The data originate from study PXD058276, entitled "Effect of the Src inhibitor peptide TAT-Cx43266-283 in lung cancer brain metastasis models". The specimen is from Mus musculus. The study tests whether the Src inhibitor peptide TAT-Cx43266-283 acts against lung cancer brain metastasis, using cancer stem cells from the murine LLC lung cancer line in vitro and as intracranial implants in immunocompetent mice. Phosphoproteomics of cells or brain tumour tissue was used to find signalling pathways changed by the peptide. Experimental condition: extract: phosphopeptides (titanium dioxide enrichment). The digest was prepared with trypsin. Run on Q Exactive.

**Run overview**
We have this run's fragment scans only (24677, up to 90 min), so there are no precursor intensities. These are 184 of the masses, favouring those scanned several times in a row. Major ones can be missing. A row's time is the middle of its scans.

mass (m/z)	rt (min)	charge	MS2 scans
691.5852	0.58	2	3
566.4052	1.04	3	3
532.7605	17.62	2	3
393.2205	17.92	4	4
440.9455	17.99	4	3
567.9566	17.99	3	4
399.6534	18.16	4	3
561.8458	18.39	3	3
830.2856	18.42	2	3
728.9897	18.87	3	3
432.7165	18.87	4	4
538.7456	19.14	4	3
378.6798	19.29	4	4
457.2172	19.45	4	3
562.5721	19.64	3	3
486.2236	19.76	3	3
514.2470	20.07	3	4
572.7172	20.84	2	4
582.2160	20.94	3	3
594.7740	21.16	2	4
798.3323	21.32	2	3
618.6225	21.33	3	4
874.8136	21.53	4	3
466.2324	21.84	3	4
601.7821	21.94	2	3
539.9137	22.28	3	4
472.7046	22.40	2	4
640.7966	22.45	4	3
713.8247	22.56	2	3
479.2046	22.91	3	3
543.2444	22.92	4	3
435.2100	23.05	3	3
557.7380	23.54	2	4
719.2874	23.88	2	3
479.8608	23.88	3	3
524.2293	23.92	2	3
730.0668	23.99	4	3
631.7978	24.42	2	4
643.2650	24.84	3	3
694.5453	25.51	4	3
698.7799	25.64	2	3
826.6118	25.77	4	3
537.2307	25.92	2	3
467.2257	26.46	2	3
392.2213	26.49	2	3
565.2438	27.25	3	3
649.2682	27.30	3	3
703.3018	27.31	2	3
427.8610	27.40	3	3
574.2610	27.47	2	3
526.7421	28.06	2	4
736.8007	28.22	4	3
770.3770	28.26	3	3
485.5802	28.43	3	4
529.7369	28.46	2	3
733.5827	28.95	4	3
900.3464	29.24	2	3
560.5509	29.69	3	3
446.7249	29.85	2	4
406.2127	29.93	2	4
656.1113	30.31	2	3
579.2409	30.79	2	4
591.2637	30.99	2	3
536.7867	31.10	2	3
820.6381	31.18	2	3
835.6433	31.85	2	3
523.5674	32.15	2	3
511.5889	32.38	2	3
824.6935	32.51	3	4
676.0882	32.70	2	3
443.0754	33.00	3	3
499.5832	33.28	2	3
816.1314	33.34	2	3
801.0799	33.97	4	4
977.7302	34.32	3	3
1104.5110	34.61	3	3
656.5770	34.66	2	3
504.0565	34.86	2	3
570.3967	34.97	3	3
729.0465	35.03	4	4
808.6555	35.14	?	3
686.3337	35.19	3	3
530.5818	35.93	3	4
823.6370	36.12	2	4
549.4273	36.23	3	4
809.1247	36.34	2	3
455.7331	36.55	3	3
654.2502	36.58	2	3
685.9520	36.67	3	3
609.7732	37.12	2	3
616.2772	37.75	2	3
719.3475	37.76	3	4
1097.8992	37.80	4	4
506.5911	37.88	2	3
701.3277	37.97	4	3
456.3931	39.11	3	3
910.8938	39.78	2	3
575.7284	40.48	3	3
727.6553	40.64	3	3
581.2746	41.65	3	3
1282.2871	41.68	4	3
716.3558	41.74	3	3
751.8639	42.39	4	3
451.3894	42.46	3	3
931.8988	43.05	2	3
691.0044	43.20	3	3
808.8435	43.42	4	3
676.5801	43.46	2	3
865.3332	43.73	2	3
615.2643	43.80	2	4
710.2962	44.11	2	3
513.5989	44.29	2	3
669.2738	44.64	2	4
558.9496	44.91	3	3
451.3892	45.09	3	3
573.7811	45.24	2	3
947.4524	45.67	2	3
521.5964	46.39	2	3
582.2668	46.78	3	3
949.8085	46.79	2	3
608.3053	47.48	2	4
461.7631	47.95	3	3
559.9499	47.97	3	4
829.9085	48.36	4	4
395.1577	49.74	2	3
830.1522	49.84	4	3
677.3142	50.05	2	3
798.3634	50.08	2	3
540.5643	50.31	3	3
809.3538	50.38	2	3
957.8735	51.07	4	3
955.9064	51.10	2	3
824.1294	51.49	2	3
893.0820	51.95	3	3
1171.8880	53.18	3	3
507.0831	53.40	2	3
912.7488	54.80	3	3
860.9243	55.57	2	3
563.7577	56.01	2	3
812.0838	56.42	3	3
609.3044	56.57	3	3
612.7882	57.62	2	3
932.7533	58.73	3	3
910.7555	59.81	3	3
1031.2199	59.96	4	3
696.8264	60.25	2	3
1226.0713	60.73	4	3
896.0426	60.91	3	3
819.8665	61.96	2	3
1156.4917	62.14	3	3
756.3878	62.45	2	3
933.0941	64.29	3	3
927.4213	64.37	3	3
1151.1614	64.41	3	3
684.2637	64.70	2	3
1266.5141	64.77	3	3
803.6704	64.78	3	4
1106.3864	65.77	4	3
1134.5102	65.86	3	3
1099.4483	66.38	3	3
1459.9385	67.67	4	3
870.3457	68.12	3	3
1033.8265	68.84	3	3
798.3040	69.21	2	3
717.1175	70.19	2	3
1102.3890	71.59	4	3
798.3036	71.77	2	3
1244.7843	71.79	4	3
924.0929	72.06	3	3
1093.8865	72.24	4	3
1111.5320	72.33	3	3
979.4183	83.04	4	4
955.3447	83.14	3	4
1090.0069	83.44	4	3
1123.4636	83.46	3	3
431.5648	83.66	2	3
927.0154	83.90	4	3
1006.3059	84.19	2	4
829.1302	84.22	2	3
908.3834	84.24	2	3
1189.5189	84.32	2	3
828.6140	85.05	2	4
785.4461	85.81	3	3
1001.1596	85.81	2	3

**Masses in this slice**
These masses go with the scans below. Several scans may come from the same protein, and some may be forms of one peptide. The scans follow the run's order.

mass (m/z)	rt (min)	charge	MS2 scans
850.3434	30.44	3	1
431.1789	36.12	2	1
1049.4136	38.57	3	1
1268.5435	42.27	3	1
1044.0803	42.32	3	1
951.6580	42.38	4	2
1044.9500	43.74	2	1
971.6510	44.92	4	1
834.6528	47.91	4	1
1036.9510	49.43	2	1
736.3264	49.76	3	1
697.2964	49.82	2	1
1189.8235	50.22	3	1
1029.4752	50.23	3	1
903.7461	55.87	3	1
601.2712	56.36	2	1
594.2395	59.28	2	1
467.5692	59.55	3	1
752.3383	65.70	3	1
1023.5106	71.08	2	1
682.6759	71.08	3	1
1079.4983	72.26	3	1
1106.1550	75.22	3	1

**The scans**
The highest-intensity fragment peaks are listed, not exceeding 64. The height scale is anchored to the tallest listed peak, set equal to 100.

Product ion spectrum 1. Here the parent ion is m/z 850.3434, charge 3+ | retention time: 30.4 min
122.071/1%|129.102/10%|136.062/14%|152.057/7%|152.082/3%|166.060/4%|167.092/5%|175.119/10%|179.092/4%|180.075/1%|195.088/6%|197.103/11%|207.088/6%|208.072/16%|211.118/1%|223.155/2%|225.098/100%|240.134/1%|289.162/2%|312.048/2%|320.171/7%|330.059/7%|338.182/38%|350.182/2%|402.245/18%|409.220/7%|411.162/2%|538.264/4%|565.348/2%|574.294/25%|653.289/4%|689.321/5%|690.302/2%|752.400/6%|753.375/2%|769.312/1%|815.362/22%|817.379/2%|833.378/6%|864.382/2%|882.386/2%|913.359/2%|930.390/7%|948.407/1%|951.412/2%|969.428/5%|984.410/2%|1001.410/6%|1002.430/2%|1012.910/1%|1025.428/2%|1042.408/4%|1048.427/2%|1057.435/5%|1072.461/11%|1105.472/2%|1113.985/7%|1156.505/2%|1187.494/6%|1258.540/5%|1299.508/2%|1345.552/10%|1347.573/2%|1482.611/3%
Annotation: y1 (175.119), a2 (197.103), b2-H2O (207.088), b2 (225.098), y2 (289.162), b3-H2O (320.171), b3 (338.182), y3 (402.245), b4 (409.220), int HSAD (411.162), b5 (538.264), y5 (574.294), b6 (653.289), y6 (689.321), b13++ (690.302), y8-H3PO4 (815.362), y9-H3PO4 (930.390), b9-H2O (951.412), b9 (969.428), y21-H3PO4++ (1057.435), y11-H3PO4 (1072.461), y22-H3PO4++ (1113.985), y12-H3PO4 (1187.494), y13-H3PO4 (1258.540), y14-H3PO4 (1345.552), y15-H3PO4 (1482.611)
Best match: SHLAEDSQTHSADAADGS(+79.97)DGDLNR
Estimated probability: 0.99
Source protein: Ankyrin-2 (Ank2, Q8C8R3)

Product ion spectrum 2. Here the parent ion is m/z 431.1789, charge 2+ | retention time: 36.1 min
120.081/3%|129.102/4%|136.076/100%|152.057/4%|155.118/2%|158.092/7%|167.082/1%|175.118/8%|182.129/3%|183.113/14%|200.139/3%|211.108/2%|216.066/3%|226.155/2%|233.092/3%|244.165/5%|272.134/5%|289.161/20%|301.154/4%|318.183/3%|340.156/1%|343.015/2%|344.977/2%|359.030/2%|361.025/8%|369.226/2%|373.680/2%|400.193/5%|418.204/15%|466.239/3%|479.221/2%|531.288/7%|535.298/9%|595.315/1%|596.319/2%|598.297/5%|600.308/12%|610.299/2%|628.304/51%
Annotation: imm(Y) (136.076), y1-NH3 (158.092), y1 (175.118), b2-H3PO4 (233.092), y3-NH3 (272.134), y3 (289.161), y4-H2O (400.193), y4 (418.204), y5 (531.288), y6-H3PO4 (600.308)
Best match: YS(+79.97)LEGGR
Estimated probability: 0.98
Source protein: Ankyrin-2 (Ank2, Q8C8R3)

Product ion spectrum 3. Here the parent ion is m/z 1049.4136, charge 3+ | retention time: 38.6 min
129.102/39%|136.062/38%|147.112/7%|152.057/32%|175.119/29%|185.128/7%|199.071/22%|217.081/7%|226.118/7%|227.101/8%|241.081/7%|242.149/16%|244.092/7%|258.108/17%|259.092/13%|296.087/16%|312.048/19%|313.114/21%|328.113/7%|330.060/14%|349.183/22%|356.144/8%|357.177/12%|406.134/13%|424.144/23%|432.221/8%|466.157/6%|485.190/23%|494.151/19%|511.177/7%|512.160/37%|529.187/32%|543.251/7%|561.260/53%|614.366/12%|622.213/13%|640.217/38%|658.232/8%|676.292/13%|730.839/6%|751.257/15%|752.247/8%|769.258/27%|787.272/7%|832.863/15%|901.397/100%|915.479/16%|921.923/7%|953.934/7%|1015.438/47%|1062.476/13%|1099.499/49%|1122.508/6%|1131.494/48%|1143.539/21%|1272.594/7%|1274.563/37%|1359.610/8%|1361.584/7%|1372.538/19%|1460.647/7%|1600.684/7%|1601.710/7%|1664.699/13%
Annotation: y1 (175.119), b2-H2O (199.071), b2 (217.081), b3-H2O (328.113), int EPE (356.144), y3 (432.221), int EPEE (485.190), y4-H2O (543.251), y4 (561.260), b6-H3PO4 (658.232), y5 (676.292), y12++ (730.839), b7-H3PO4 (787.272), y14++ (832.863), y7 (901.397), y16-CH4SO++ (921.923), y16++ (953.934), y8 (1015.438), y19-CH4SO++ (1099.499), y19-H2O++ (1122.508), y19++ (1131.494), y9 (1143.539), y10 (1272.594), y11 (1359.610), y12 (1460.647), y14 (1664.699)
Best match: ESES(+79.97)DQEPEEEIGM(+15.99)TSEKNPQDEQER
Estimated probability: 0.85
Runners-up: ES(+79.97)ESDQEPEEEIGM(+15.99)TSEKNPQDEQER (0.10)
Source protein: a variant or close relative of Ankyrin-2 (Ank2, Q8C8R3)

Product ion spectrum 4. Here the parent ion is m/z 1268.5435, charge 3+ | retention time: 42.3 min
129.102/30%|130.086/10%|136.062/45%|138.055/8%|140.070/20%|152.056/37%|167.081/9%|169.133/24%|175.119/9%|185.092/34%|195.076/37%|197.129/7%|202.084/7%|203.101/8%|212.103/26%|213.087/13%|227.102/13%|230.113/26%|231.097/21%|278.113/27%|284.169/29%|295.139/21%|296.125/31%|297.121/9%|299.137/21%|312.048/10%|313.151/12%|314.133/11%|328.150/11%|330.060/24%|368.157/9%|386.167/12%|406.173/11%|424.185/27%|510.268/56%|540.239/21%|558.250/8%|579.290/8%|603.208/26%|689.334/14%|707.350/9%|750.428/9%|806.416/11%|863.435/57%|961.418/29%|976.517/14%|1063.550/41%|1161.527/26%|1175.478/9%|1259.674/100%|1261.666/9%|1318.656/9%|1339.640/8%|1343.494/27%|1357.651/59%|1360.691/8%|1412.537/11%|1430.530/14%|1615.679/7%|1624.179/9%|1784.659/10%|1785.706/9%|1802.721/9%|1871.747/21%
Annotation: y1-H2O (129.102), y1-NH3 (130.086), int SP-H2O (167.081), int PV-CO (169.133), int SP (185.092), int PV (197.129), int SN (202.084), a2 (203.101), int TQ-H2O (212.103), b2-H2O (213.087), int PE (227.102), int TQ (230.113), b2 (231.097), y2 (284.169), int PSN (299.137), b3-H2O (314.133), int PET (328.150), int SPSN (386.167), y4 (510.268), b5-NH3 (540.239), int PSNSAT (558.250), y5-H3PO4 (579.290), int PETC(+57.02)D (603.208), y6-H3PO4 (707.350), y7-H3PO4 (806.416), y8-H3PO4 (863.435), y8 (961.418), y9-H3PO4 (976.517), y10-H3PO4 (1063.550), y10 (1161.527), y12-H3PO4 (1259.674), y12-H2O (1339.640), y12 (1357.651), y30-NH3++ (1615.679), y30++ (1624.179), b16-H2O (1784.659), b16 (1802.721), b17-H2O (1871.747)
Best match: ETTQPETC(+57.02)DGHGC(+57.02)ETVSPSNSATPVSLGVQS(+79.97)PEHK
Estimated probability: 0.90
Source protein: Ankyrin-2 (Ank2, Q8C8R3)

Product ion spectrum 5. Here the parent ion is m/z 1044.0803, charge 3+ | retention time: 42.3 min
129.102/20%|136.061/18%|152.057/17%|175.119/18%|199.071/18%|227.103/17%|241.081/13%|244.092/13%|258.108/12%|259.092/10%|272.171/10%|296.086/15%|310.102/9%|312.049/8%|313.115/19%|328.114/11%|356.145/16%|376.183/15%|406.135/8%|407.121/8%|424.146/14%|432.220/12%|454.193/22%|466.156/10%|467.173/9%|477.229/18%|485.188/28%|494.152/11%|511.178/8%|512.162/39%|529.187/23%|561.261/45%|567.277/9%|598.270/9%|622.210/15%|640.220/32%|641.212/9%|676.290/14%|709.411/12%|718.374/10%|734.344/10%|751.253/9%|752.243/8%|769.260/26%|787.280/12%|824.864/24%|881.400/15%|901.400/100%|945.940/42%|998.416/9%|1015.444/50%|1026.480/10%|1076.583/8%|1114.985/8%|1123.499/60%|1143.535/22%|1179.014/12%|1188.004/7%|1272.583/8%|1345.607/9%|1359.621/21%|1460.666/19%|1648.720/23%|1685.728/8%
Against scan 3, the neutral mass is about 16.00 Da lighter. Shared peaks include scan 3's y4, y5, y7, y8, y9, y10, y11 and y12. Moved by the same mass, divided by the ion's charge: scan 3's y14 to 1648.720, y14++ to 824.864, y16++ to 945.940, y19++ to 1123.499.
Annotation: y1 (175.119), b2-H3PO4 (199.071), int EP (227.103), int EE-H2O (241.081), int DQ (244.092), int QE (258.108), int EE (259.092), b3-H3PO4 (328.114), int EPE (356.145), y3 (432.220), int EPEE (485.188), y4 (561.261), int PEEEI (598.270), y5 (676.290), b7-H3PO4 (787.280), y14++ (824.864), y15++ (881.400), y7 (901.400), y16++ (945.940), y8-NH3 (998.416), y8 (1015.444), y19-NH3++ (1114.985), y19++ (1123.499), y9 (1143.535), y20-H2O++ (1179.014), y20++ (1188.004), y10 (1272.583), y11 (1359.621), y12 (1460.666), y14 (1648.720)
Best match: ES(+79.97)ESDQEPEEEIGMTSEKNPQDEQER
Estimated probability: 0.55
Runners-up: ESES(+79.97)DQEPEEEIGMTSEKNPQDEQER (0.45)
Source protein: a variant or close relative of Ankyrin-2 (Ank2, Q8C8R3)

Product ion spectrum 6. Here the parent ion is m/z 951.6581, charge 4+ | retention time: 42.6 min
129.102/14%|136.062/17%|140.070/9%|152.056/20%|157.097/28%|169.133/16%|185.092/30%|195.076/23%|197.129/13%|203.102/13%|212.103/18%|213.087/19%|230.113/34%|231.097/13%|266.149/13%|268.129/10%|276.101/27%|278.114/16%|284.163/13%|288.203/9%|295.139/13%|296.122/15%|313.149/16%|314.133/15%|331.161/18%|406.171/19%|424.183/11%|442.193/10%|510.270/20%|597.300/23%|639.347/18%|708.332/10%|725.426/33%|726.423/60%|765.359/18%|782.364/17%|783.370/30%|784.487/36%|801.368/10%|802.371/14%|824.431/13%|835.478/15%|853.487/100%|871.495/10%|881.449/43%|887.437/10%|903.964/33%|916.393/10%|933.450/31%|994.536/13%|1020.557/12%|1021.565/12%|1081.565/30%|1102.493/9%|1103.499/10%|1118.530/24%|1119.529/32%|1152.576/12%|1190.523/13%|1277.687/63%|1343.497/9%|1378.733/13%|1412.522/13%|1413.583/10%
Annotation: y1-H2O (129.102), a2 (203.102), b2-H2O (213.087), b2 (231.097), int PVS-H2O (266.149), int PVS (284.163), int QSP-H2O (295.139), int QSP (313.149), b3-H2O (314.133), int TTQ (331.161), b4-H2O (442.193), y4 (510.270), y5 (597.300), y12++ (639.347), y6-NH3 (708.332), y7 (824.431), y8 (881.449), y9 (994.536), y10 (1081.565), y12 (1277.687), y13 (1378.733)
Best match: ETTQPETC(+57.02)DGHGC(+57.02)ETVS(+79.97)PSNSATPVSLGVQSPEHK
Estimated probability: 0.55
Runners-up: ETTQPETC(+57.02)DGHGC(+57.02)ETVSPS(+79.97)NSATPVSLGVQSPEHK (0.10); ETTQPETC(+57.02)DGHGC(+57.02)ET(+79.97)VSPSNSATPVSLGVQSPEHK (0.05); ETTQPET(+79.97)C(+57.02)DGHGC(+57.02)ETVSPSNSATPVSLGVQSPEHK (0.05)
Source protein: Ankyrin-2 (Ank2, Q8C8R3), if the peptide is right

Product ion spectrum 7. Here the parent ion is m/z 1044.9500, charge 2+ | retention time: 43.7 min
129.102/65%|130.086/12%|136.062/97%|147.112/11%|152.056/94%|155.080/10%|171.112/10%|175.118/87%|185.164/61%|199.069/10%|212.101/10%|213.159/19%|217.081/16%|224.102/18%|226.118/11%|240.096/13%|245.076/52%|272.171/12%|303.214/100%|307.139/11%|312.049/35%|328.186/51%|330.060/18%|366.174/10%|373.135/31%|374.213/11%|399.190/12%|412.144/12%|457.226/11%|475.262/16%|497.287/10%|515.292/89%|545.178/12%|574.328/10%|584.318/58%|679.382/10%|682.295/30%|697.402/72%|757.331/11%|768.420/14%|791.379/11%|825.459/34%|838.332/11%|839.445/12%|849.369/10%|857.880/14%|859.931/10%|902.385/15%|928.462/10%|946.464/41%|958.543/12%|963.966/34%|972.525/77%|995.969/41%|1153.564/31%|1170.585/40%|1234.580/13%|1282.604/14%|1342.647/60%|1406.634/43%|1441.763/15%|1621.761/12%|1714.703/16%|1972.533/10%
Annotation: y1-H2O (129.102), y1-NH3 (130.086), y1 (147.112), a2 (185.164), b2 (213.159), int DE-CO (217.081), int DE (245.076), y2 (303.214), b3 (328.186), int DEQ (373.135), b4 (457.226), y4-H2O (497.287), y4 (515.292), y5-H3PO4 (584.318), y5 (682.295), y6-H3PO4 (697.402), b7 (757.331), y7-H3PO4 (825.459), y8-H3PO4 (972.525), precursor-H3PO4++ (995.969), y10-H3PO4 (1234.580), y12-H3PO4 (1406.634)
Best match: IVDEQGDM(+15.99)DFQIS(+79.97)PDRK
Estimated probability: 0.99
Source protein: Ankyrin-2 (Ank2, Q8C8R3)

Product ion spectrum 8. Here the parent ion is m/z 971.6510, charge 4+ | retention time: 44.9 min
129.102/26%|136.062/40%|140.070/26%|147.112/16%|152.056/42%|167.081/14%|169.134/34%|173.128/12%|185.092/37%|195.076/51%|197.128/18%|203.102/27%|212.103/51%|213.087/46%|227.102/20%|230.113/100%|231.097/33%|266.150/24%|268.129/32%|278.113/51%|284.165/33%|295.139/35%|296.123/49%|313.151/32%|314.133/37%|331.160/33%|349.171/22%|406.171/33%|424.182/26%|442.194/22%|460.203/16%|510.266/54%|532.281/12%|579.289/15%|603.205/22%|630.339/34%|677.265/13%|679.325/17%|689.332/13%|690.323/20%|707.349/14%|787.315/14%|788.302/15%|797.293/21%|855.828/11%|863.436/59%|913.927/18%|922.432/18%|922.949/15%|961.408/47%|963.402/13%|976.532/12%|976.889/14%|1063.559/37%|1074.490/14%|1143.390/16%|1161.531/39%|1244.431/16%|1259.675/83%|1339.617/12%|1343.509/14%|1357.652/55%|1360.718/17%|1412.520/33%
Relative to scan 4, the neutral mass is about 79.97 Da heavier. The peaks in common include that scan's b2, y4, y8, y10 and y12.
Annotation: y1-H2O (129.102), y1 (147.112), int PS-H2O (167.081), int PV-CO (169.134), int PS (185.092), int PV (197.128), a2 (203.102), int TQ-H2O (212.103), b2-H2O (213.087), int PE (227.102), int TQ (230.113), b2 (231.097), int TTQ-H2O (313.151), b3-H2O (314.133), int TTQ (331.160), b4-H2O (442.194), b4 (460.203), y4 (510.266), y10-H3PO4++ (532.281), y5-H3PO4 (579.289), int PETC(+57.02)D (603.205), y12-H3PO4++ (630.339), y5 (677.265), y12++ (679.325), y6-H3PO4 (707.349), y6-H2O (787.315), y6-NH3 (788.302), y8-H3PO4 (863.436), y8 (961.408), y9-H3PO4 (976.532), y10-H3PO4 (1063.559), y9 (1074.490), y10 (1161.531), y12-H3PO4 (1259.675), y12-H2O (1339.617), y12 (1357.652), y13-H3PO4 (1360.718)
Best match: ETTQPETC(+57.02)DGHGC(+57.02)ETVS(+79.97)PSNSATPVSLGVQS(+79.97)PEHK
Estimated probability: 0.60
Runners-up: ETTQPETC(+57.02)DGHGC(+57.02)ETVSPS(+79.97)NSATPVSLGVQS(+79.97)PEHK (0.10); ETTQPETC(+57.02)DGHGC(+57.02)ET(+79.97)VSPSNSATPVSLGVQS(+79.97)PEHK (0.10); ETTQPETC(+57.02)DGHGC(+57.02)ETVSPSNS(+79.97)ATPVSLGVQS(+79.97)PEHK (0.05)
Source protein: Ankyrin-2 (Ank2, Q8C8R3)

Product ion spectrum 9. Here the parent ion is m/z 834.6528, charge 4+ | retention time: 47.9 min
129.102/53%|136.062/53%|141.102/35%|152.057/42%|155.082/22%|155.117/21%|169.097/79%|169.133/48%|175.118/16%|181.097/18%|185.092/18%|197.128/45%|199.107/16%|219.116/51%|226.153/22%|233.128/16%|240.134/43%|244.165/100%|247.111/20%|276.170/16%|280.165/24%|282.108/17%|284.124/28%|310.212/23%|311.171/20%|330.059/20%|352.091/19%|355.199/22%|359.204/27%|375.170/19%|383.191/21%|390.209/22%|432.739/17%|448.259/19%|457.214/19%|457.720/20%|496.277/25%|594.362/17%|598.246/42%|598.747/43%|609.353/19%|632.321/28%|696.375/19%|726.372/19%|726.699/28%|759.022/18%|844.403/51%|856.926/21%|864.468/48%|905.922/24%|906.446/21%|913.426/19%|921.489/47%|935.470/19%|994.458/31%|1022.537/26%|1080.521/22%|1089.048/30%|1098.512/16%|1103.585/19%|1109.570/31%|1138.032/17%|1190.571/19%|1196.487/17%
Annotation: y1 (175.118), b2 (276.170), y3 (359.204), y8++ (432.739), y5 (609.353), y6 (696.375), b16-H3PO4++ (856.926), y8 (864.468), b16++ (905.922), y9 (921.489), y10 (1022.537), y11 (1109.570)
Best match: KFS(+79.97)LQERPAGSC(+57.02)LGAQVGPYSTGPASHISPR
Estimated probability: 0.60
Runners-up: KFSLQERPAGS(+79.97)C(+57.02)LGAQVGPYSTGPASHISPR (0.25)
Source protein: Calcium/calmodulin-dependent protein kinase kinase 1 (Camkk1, Q8VBY2)

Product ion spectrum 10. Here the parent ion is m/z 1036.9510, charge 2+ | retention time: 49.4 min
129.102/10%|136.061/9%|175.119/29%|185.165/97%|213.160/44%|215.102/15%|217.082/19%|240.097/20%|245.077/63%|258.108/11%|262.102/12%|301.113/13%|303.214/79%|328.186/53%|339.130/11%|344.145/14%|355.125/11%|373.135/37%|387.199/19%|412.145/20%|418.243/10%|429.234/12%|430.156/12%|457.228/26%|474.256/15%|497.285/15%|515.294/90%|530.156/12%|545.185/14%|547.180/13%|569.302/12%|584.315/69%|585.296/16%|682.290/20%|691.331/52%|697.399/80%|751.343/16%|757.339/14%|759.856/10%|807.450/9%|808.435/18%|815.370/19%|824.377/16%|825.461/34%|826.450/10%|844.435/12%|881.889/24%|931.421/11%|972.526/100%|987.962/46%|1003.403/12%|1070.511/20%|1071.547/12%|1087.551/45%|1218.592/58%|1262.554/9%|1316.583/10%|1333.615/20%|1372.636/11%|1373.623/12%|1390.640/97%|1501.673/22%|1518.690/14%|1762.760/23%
Relative to scan 7, the neutral mass is about 16.00 Da lighter. Recurring here: that scan's b2, b3, b4, b7, y2, y4 and y5.
Annotation: y1-H2O (129.102), a2 (185.165), b2 (213.160), int VD (215.102), int DE-CO (217.082), int EQ-H2O (240.097), int DE (245.077), int EQ (258.108), int QGD (301.113), y2 (303.214), b3 (328.186), int VDE (344.145), int DEQ-H2O (355.125), int DEQ (373.135), y3 (418.243), a4 (429.234), int DEQG (430.156), b4 (457.228), y4-H2O (497.285), y4 (515.294), y5-H3PO4 (584.315), b5 (585.296), y5 (682.290), y6-H3PO4 (697.399), b7 (757.339), y13-H3PO4++ (759.856), y14-H3PO4++ (824.377), y7-H3PO4 (825.461), y15-H3PO4++ (881.889), y16-H3PO4++ (931.421), y8-H3PO4 (972.526), precursor-H3PO4++ (987.962), b9 (1003.403), y8 (1070.511), y9-H3PO4 (1087.551), y10-H3PO4 (1218.592), y10 (1316.583), y11-H3PO4 (1333.615), y12-H3PO4 (1390.640), y13-H3PO4 (1518.690), y15-H3PO4 (1762.760)
Best match: IVDEQGDMDFQIS(+79.97)PDRK
Estimated probability: 0.99
Source protein: Ankyrin-2 (Ank2, Q8C8R3)

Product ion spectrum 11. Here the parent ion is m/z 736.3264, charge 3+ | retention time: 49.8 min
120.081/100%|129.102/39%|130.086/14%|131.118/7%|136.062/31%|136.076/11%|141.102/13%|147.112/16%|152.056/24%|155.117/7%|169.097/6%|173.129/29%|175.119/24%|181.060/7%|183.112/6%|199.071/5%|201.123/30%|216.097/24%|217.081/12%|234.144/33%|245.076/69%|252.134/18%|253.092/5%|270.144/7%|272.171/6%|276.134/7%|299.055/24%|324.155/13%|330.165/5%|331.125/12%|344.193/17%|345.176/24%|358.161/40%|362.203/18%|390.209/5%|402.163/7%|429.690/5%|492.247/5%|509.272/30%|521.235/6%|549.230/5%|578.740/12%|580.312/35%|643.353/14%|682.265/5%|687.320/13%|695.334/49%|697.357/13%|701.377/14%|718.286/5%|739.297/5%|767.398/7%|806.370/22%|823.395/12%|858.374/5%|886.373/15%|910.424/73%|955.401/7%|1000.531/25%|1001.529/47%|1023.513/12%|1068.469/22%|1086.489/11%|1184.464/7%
Annotation: imm(F) (120.081), y1-H2O (129.102), y1-NH3 (130.086), y1 (147.112), a2 (173.129), b2-H2O (183.112), b2 (201.123), int SQ (216.097), y2 (234.144), int HD (253.092), b3-H2O (270.144), int FQ (276.134), int SQD (331.125), y3-H2O (344.193), y3-NH3 (345.176), y3 (362.203), int SQDA (402.163), y4-NH3 (492.247), y4 (509.272), y5 (580.312), y6 (695.334), y7-NH3 (806.370), y7 (823.395), y8 (910.424), y9 (1023.513), b11-H3PO4 (1086.489), b11 (1184.464)
Best match: LSSVS(+79.97)SHDSGFISQDAFQSK
Estimated probability: 0.30
Runners-up: LSS(+79.97)VSSHDSGFISQDAFQSK (0.25); LSSVSSHDS(+79.97)GFISQDAFQSK (0.25); LSSVSS(+79.97)HDSGFISQDAFQSK (0.15)
Source protein: Protein MTSS 1 (Mtss1, Q8R1S4)

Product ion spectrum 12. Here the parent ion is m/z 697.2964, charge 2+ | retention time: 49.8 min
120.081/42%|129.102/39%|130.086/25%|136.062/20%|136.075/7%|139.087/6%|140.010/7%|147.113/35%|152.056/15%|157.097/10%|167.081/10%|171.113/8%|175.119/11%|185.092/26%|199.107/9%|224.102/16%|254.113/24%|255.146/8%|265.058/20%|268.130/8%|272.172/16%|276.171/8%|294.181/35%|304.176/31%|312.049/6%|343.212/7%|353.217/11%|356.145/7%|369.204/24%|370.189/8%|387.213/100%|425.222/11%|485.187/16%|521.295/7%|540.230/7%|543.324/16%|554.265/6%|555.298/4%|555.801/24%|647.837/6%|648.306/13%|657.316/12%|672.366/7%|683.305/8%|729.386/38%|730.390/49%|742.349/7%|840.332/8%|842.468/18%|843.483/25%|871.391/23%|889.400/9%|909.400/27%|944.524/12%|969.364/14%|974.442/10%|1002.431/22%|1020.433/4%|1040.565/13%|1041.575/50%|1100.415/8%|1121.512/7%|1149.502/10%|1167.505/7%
Annotation: imm(F) (120.081), y1-H2O (129.102), y1-NH3 (130.086), y1 (147.113), y2-H2O (276.171), y2 (294.181), b2 (304.176), b5++ (356.145), b3-H3PO4 (387.213), y3 (425.222), b3 (485.187), y4 (554.265), precursor-H3PO4++ (648.306), y5 (683.305), b6-H3PO4 (742.349), b6 (840.332), b7-H3PO4 (871.391), y7 (909.400), b7 (969.364), b8-H3PO4 (1002.431), b8 (1100.415), b9-H3PO4 (1149.502)
Best match: RFT(+79.97)PEEEMFK
Estimated probability: 0.99
Source protein: Ankyrin-2 (Ank2, Q8C8R3)

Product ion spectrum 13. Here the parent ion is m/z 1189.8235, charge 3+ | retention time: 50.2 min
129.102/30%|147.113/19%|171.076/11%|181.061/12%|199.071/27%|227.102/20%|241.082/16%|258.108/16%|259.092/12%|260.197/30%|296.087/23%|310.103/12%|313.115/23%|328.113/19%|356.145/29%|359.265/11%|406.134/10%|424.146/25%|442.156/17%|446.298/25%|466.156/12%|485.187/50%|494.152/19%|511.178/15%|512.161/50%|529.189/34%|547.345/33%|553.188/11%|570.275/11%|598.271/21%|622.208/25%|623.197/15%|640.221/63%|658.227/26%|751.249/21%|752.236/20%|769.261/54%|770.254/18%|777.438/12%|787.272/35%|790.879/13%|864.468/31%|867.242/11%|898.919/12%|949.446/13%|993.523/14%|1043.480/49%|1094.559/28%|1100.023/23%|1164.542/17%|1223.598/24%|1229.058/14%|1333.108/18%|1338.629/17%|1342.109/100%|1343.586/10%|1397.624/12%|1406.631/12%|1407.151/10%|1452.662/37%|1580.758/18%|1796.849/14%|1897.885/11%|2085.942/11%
Annotation: y1-H2O (129.102), y1 (147.113), b2-H3PO4 (199.071), int EP (227.102), int EE-H2O (241.082), int QE (258.108), int EE (259.092), y2 (260.197), b3-H3PO4 (328.113), int EPE (356.145), y3 (359.265), y4 (446.298), int EPEE (485.187), y5 (547.345), int PEEEI (598.271), b6-H3PO4 (658.227), y7 (777.438), b7-H3PO4 (787.272), y14++ (790.879), y8 (864.468), b7-H2O (867.242), y16++ (898.919), y17++ (949.446), y19++ (1043.480), y10 (1094.559), y20++ (1100.023), y21++ (1164.542), y11 (1223.598), y22++ (1229.058), y24-H2O++ (1333.108), y12 (1338.629), y24++ (1342.109), y25-H2O++ (1397.624), y25++ (1406.631), y13 (1452.662), y14 (1580.758), y16 (1796.849), y17 (1897.885), y19 (2085.942)
Best match: ES(+79.97)ESDQEPEEEIGMTSEKNDETESTETSVLK
Estimated probability: 0.55
Runners-up: ESES(+79.97)DQEPEEEIGMTSEKNDETESTETSVLK (0.40)
Source protein: Ankyrin-2 (Ank2, Q8C8R3)

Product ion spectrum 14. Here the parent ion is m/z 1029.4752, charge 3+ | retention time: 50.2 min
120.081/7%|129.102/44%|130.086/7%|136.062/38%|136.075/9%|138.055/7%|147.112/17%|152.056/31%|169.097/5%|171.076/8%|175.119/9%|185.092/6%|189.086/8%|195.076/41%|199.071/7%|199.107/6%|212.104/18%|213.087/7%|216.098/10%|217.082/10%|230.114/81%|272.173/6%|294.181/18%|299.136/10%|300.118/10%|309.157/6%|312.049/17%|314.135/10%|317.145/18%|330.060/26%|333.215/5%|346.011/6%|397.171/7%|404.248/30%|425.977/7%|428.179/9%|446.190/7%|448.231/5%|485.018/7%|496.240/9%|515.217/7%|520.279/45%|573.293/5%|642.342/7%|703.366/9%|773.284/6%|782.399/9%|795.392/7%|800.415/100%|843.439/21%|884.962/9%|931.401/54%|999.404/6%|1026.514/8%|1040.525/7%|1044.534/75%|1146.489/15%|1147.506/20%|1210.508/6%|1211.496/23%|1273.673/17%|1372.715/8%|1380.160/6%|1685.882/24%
Annotation: imm(F) (120.081), y1-H2O (129.102), y1-NH3 (130.086), y1 (147.112), int PS (185.092), int SE-CO (189.086), int SE-H2O (199.071), b2-H2O (212.104), b2-NH3 (213.087), int QS (216.098), int SE (217.082), b2 (230.114), b3-H2O (299.136), b3-NH3 (300.118), int PSE (314.135), b3 (317.145), y3 (333.215), int PPSD (397.171), y4 (404.248), b4-H2O (428.179), b4 (446.190), b5-H2O (515.217), int PSEVTK (642.342), y7 (703.366), y8-H2O (782.399), y8 (800.415), y16++ (843.439), y17-H3PO4++ (884.962), y10-H2O (1026.514), y10 (1044.534), y12 (1273.673), y26-H3PO4++ (1380.160), y16 (1685.882)
Best match: TQSESETQESLT(+79.97)PSEVTKPFPPSDASVK
Estimated probability: 0.80
Runners-up: TQSESETQES(+79.97)LTPSEVTKPFPPSDASVK (0.05)
Source protein: Ankyrin-2 (Ank2, Q8C8R3)

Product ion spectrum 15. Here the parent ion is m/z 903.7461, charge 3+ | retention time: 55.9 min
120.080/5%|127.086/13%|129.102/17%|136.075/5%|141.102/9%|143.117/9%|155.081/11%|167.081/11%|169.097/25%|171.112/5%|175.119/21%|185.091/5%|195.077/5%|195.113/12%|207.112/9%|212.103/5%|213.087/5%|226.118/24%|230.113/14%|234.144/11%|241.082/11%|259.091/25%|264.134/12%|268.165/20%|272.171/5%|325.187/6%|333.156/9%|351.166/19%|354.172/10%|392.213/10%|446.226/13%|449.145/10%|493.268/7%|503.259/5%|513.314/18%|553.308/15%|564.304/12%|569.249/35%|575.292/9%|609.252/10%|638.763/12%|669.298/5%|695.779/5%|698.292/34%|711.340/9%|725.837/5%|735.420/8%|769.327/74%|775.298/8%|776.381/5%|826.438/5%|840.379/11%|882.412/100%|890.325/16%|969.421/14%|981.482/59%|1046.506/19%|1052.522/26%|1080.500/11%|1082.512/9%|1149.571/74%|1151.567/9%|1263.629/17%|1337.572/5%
Annotation: imm(F) (120.080), int GP-CO (127.086), int PA-CO (141.102), a2 (143.117), int GP (155.081), int PS-H2O (167.081), int PA (169.097), b2 (171.112), y1 (175.119), int PS (185.091), int PP (195.113), int NP (212.103), int SAA (230.113), int EE-H2O (241.082), int EE (259.091), b3 (268.165), int PPSS(+79.97) (449.145), y4 (569.249), y10++ (575.292), y5 (698.292), y6 (769.327), y7 (882.412), y8 (981.482), y9 (1052.522), y20-H3PO4++ (1080.500), y10 (1149.571)
Best match: LGPPSS(+79.97)PSAADKEENPAVLAESC(+57.02)FR
Estimated probability: 0.75
Runners-up: LGPPSSPS(+79.97)AADKEENPAVLAESC(+57.02)FR (0.20)
Source protein: Protein EFR3 homolog A (Efr3a, Q8BG67)

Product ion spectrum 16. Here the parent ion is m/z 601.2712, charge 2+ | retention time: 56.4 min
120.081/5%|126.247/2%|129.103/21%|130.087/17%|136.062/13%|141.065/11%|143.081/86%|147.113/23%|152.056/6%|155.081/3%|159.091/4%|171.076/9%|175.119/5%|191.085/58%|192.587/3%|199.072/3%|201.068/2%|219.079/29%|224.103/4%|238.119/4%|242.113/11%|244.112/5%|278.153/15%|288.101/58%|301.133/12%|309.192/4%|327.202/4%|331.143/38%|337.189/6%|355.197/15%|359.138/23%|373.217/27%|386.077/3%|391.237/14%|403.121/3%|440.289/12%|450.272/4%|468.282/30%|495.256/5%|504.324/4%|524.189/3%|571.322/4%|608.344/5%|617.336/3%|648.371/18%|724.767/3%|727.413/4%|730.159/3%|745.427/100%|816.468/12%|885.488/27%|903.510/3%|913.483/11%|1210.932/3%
Annotation: y1-H2O (129.103), y1-NH3 (130.087), y1 (147.113), int PG (155.081), a2 (191.085), b2-H2O (201.068), b2 (219.079), int PGS-H2O (224.103), int PGS (242.113), y2 (278.153), b3-H3PO4 (288.101), int PGSL (355.197), b4-H3PO4 (359.138), y7++ (373.217), b3 (386.077), y3 (391.237), int PGSLL (468.282), y4 (504.324), y6 (648.371), y7-H2O (727.413), y7 (745.427), y8 (816.468), y9-H3PO4 (885.488)
Best match: SMS(+79.97)APGSLLMK
Estimated probability: 0.90
Runners-up: S(+79.97)MSAPGSLLMK (0.05)
Source protein: Calcium/calmodulin-dependent protein kinase kinase 1 (Camkk1, Q8VBY2)

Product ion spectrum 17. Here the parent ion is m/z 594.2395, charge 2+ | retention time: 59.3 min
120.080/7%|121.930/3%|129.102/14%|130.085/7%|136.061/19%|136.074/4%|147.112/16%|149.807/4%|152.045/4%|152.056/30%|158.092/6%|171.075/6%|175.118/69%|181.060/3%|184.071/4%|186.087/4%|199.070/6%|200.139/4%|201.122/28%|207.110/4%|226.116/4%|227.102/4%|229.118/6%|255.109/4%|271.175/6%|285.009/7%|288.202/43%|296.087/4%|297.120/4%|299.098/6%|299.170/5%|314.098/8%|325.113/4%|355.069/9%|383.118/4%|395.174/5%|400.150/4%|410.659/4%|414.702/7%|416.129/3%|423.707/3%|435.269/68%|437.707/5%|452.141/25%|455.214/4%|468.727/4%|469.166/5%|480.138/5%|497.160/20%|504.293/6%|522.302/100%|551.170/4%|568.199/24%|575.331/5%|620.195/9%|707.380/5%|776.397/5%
Annotation: imm(F) (120.080), y1-NH3 (158.092), a2 (171.075), y1 (175.118), b2-H2O (181.060), int NA (186.087), b2 (199.070), y2-NH3 (271.175), y2 (288.202), b3-H2O (296.087), b3 (314.098), b4-H3PO4 (383.118), y3 (435.269), b5-H3PO4 (497.160), y4-H2O (504.293), y4 (522.302), b6-H3PO4 (568.199), y5-H2O (575.331), y6 (707.380), y7-H3PO4 (776.397)
Best match: (-17.03)-QSDS(+79.97)NASFLR
Estimated probability: 0.99
Source protein: a variant or close relative of Ankyrin-2 (Ank2, Q8C8R3)

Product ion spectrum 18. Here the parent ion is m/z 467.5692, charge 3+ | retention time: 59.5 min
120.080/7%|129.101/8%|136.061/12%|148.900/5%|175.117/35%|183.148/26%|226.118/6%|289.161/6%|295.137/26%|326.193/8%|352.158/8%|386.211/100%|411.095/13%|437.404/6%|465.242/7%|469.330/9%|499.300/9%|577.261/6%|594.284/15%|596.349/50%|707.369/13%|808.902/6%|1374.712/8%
Annotation: y1 (175.117), int PQ (226.118), y2 (289.161), b3-H3PO4 (295.137), b4-H3PO4 (352.158), y3 (386.211), b5-H3PO4 (465.242), y4 (499.300), b6-H3PO4 (594.284), y5 (596.349), b7-H3PO4 (707.369)
Best match: S(+79.97)PQGLELPLPNR
Estimated probability: 0.99
Source protein: Ankyrin-2 (Ank2, Q8C8R3)

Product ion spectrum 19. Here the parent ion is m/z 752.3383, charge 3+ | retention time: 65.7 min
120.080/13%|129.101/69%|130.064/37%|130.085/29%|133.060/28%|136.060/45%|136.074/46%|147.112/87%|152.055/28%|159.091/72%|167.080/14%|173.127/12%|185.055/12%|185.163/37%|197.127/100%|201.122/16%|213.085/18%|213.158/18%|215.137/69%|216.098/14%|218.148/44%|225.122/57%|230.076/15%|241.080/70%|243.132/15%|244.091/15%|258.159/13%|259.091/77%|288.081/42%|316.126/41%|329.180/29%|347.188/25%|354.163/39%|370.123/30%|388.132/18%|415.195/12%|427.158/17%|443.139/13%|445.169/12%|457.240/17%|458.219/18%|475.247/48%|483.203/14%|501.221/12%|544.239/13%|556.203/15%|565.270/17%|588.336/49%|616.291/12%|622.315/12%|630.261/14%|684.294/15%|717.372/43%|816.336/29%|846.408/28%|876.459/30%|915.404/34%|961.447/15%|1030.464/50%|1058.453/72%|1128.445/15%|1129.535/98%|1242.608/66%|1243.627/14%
Annotation: y1-H2O (129.101), y1-NH3 (130.085), y1 (147.112), imm(W) (159.091), int VI-CO (185.163), y2-NH3 (201.122), int VI (213.158), a2 (215.137), y2 (218.148), b2-H2O (225.122), int EE-H2O (241.080), b2 (243.132), int EE (259.091), int EW (316.126), y3-H2O (329.180), y3 (347.188), b3-H2O (354.163), int EEE-H2O (370.123), int EEE (388.132), y7-NH3++ (415.195), int EEW-H2O (427.158), int EEW (445.169), y4-H2O (457.240), y4-NH3 (458.219), y4 (475.247), b4-H2O (483.203), b4 (501.221), int EEWV (544.239), y9-NH3++ (556.203), y10-H3PO4++ (565.270), y5 (588.336), b5 (630.261), y6 (717.372), b6 (816.336), y7 (846.408), b7 (915.404), y8 (961.447), y9-H3PO4 (1030.464), y9 (1128.445), y10-H3PO4 (1129.535), y11-H3PO4 (1242.608)
Best match: ELEEEWVIVS(+79.97)DEEIQEAK
Estimated probability: 0.99
Source protein: Ankyrin-2 (Ank2, Q8C8R3)

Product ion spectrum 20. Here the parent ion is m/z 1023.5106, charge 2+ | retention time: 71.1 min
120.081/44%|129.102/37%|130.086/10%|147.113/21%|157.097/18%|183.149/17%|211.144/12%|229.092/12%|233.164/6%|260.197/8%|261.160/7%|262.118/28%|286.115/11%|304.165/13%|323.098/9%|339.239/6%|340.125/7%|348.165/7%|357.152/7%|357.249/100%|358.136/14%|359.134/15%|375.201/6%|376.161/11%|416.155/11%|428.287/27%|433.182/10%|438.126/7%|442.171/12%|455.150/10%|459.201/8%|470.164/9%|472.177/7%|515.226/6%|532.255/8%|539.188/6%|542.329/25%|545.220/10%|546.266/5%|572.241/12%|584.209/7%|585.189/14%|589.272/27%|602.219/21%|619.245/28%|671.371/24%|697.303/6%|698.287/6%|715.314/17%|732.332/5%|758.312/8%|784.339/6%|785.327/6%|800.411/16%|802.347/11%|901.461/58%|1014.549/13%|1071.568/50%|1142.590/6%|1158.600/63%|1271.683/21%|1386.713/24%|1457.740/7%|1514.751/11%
Annotation: imm(F) (120.081), a1 (129.102), y1-NH3 (130.086), y1 (147.113), b1 (157.097), int PL-CO (183.149), int PL (211.144), int NN (229.092), y2 (260.197), int FN (262.118), int NNG (286.115), b2 (304.165), y3-H2O (339.239), int NNGA (357.152), y3 (357.249), int NGAD (358.136), int FNN (376.161), y4 (428.287), int FNNG (433.182), b4-NH3 (515.226), b4 (532.255), y5 (542.329), b5-NH3 (572.241), b5 (589.272), y6 (671.371), b7-NH3 (758.312), y7 (800.411), y8 (901.461), y9 (1014.549), y10 (1071.568), y11 (1158.600), y12 (1271.683), y13 (1386.713), y14 (1457.740)
Best match: (+43.01)-IFNNGADLSGITEENAPLK
Estimated probability: 0.40
Source protein: Alpha-1-antitrypsin 1-1 (Serpina1a, P07758) (or a close relative), if the peptide is right

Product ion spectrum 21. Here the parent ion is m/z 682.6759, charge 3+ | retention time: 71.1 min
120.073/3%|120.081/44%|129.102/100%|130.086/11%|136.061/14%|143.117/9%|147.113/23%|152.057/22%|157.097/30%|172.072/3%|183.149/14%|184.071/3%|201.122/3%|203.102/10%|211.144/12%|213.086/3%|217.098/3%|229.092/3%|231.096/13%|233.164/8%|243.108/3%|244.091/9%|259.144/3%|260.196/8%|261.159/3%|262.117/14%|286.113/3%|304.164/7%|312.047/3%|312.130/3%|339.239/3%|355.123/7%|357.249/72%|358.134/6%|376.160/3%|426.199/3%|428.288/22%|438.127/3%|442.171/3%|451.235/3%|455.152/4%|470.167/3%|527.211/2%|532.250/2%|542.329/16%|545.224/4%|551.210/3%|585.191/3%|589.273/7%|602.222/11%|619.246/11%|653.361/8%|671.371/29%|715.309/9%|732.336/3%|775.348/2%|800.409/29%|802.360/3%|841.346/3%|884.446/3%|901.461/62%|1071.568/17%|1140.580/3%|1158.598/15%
Annotation: imm(F) (120.081), a1 (129.102), y1-NH3 (130.086), y1 (147.113), b1 (157.097), int NG (172.072), int PL-CO (183.149), int LS (201.122), int TE-CO (203.102), int PL (211.144), int TE-H2O (213.086), int NN (229.092), int TE (231.096), int NGA (243.108), int EN (244.091), y2 (260.196), int FN (262.117), int NNG (286.113), b2 (304.164), y3-H2O (339.239), y3 (357.249), int NGAD (358.134), int FNN (376.160), y4 (428.288), y8++ (451.235), b4 (532.250), y5 (542.329), b5 (589.273), y6-H2O (653.361), y6 (671.371), y7 (800.409), y8 (901.461), y10 (1071.568), y11-H2O (1140.580), y11 (1158.598)
Best match: (+43.01)-IFNNGADLSGITEENAPLK
Estimated probability: 0.85
Source protein: Alpha-1-antitrypsin 1-1 (Serpina1a, P07758) (or a close relative)

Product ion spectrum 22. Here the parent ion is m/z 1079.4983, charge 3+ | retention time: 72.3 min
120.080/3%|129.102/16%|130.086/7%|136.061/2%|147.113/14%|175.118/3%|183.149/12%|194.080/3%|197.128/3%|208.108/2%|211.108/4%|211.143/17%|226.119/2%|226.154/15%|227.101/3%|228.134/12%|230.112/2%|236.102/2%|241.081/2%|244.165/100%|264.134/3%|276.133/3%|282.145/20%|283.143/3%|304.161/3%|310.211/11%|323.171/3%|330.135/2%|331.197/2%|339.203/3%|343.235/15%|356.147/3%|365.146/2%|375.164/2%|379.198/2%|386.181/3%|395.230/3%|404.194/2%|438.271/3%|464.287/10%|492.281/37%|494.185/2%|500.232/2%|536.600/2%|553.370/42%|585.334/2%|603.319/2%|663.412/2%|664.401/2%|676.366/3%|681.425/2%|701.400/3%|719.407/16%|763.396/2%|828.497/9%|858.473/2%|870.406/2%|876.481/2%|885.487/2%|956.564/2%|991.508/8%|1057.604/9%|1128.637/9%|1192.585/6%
Annotation: imm(F) (120.080), y1-H2O (129.102), y1-NH3 (130.086), y1 (147.113), int PL-CO (183.149), int VP (197.128), b2-NH3 (211.108), int PL (211.143), int QP (226.119), y2-H2O (226.154), int PE (227.101), b2 (228.134), int TQ (230.112), y2 (244.165), int PPS-H2O (264.134), int QF (276.133), int PPS (282.145), int PIV (310.211), int QPP (323.171), int QPI (339.203), y3 (343.235), int PEE (356.147), int PPSP (379.198), int PSPL (395.230), int QFQ (404.194), int QPIV (438.271), int PPSPL (492.281), int PSSID (500.232), y5 (553.370), y6-NH3 (664.401), y6 (681.425), b7-H2O (701.400), b7 (719.407), y7 (828.497), b9-H2O (885.487), y8 (956.564), y9 (1057.604), y10 (1128.637)
Best match: VQPPSPLPSSIDSNS(+79.97)S(+79.97)PEEATQFQPIVPK
Estimated probability: 0.20
Runners-up: VQPPSPLPS(+79.97)SIDSNSS(+79.97)PEEATQFQPIVPK (0.15); VQPPSPLPSS(+79.97)IDSNSS(+79.97)PEEATQFQPIVPK (0.15); VQPPSPLPSSIDS(+79.97)NSS(+79.97)PEEATQFQPIVPK (0.15)
Source protein: Ankyrin-2 (Ank2, Q8C8R3), if the peptide is right

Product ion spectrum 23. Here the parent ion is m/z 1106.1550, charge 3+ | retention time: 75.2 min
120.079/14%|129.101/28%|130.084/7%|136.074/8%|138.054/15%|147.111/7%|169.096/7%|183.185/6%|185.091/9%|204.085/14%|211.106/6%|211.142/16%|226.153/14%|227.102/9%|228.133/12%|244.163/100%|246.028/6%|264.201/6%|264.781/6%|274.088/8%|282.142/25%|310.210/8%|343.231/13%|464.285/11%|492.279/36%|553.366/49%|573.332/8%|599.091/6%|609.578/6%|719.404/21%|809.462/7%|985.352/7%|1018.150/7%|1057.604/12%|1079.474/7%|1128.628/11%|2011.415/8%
Annotation: imm(F) (120.079), y1-H2O (129.101), y1-NH3 (130.084), y1 (147.111), int PS (185.091), b2-NH3 (211.106), int PL (211.142), y2-H2O (226.153), int PE (227.102), b2 (228.133), y2 (244.163), int PPS (282.142), int PIV (310.210), y3 (343.231), int PPSPL (492.279), y5 (553.366), b7 (719.404), y9 (1057.604), y10 (1128.628)
Best match: VQPPSPLPSS(+79.97)IDSNS(+79.97)S(+79.97)PEEATQFQPIVPK
Estimated probability: 0.15
Runners-up: VQPPSPLPS(+79.97)SIDSNS(+79.97)S(+79.97)PEEATQFQPIVPK (0.15); VQPPSPLPSSIDS(+79.97)NS(+79.97)S(+79.97)PEEATQFQPIVPK (0.15); VQPPSPLPSS(+79.97)IDS(+79.97)NSS(+79.97)PEEATQFQPIVPK (0.10)
Source protein: Ankyrin-2 (Ank2, Q8C8R3), if the peptide is right

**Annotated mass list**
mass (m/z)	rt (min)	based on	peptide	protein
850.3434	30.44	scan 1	SHLAEDSQTHSADAADGS(+79.97)DGDLNR	Ank2
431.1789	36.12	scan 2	YS(+79.97)LEGGR	Ank2
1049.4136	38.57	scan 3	ESES(+79.97)DQEPEEEIGM(+15.99)TSEKNPQDEQER (site uncertain)	a variant or close relative of Ank2
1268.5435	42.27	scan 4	ETTQPETC(+57.02)DGHGC(+57.02)ETVSPSNSATPVSLGVQS(+79.97)PEHK	Ank2
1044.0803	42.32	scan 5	ES(+79.97)ESDQEPEEEIGMTSEKNPQDEQER (site uncertain)	a variant or close relative of Ank2
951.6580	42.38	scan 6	ETTQPETC(+57.02)DGHGC(+57.02)ETVS(+79.97)PSNSATPVSLGVQSPEHK (uncertain)	Ank2, if the peptide is right
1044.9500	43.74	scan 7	IVDEQGDM(+15.99)DFQIS(+79.97)PDRK	Ank2
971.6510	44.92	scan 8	ETTQPETC(+57.02)DGHGC(+57.02)ETVS(+79.97)PSNSATPVSLGVQS(+79.97)PEHK (site uncertain)	Ank2
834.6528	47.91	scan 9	KFS(+79.97)LQERPAGSC(+57.02)LGAQVGPYSTGPASHISPR (site uncertain)	Camkk1
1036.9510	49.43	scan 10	IVDEQGDMDFQIS(+79.97)PDRK	Ank2
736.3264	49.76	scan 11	LSSVS(+79.97)SHDSGFISQDAFQSK (site uncertain)	Mtss1
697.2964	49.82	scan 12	RFT(+79.97)PEEEMFK	Ank2
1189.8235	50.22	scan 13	ES(+79.97)ESDQEPEEEIGMTSEKNDETESTETSVLK (site uncertain)	Ank2
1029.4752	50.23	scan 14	TQSESETQESLT(+79.97)PSEVTKPFPPSDASVK (site uncertain)	Ank2
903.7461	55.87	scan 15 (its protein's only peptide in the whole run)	LGPPSS(+79.97)PSAADKEENPAVLAESC(+57.02)FR (site uncertain)	Efr3a (rests on one peptide)
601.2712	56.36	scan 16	SMS(+79.97)APGSLLMK (site uncertain)	Camkk1
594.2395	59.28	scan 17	(-17.03)-QSDS(+79.97)NASFLR	a variant or close relative of Ank2
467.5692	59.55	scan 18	S(+79.97)PQGLELPLPNR	Ank2
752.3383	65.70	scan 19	ELEEEWVIVS(+79.97)DEEIQEAK	Ank2
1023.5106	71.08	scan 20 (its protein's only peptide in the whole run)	(+43.01)-IFNNGADLSGITEENAPLK (only a guess)	Serpina1a (or a close relative), if the peptide is right (rests on one peptide)
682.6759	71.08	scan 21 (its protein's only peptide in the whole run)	(+43.01)-IFNNGADLSGITEENAPLK	Serpina1a (or a close relative) (rests on one peptide)
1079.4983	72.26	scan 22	VQPPSPLPSSIDSNS(+79.97)S(+79.97)PEEATQFQPIVPK (only a guess)	Ank2, if the peptide is right
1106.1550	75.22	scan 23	VQPPSPLPSS(+79.97)IDSNS(+79.97)S(+79.97)PEEATQFQPIVPK (only a guess)	Ank2, if the peptide is right

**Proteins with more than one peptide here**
- Scans 1, 2, 3, 4, 5, 7, 8, 10, 12, 13, 14, 17, 18 and 19: 11 peptides of Ankyrin-2 (Ank2, Q8C8R3) or of its close relatives. Scans 6, 22 and 23 may belong here too.
- Scans 9 and 16: 2 peptides of Calcium/calmodulin-dependent protein kinase kinase 1 (Camkk1, Q8VBY2). These scans cover residues 72-102 and 473-483 of its 505 residues.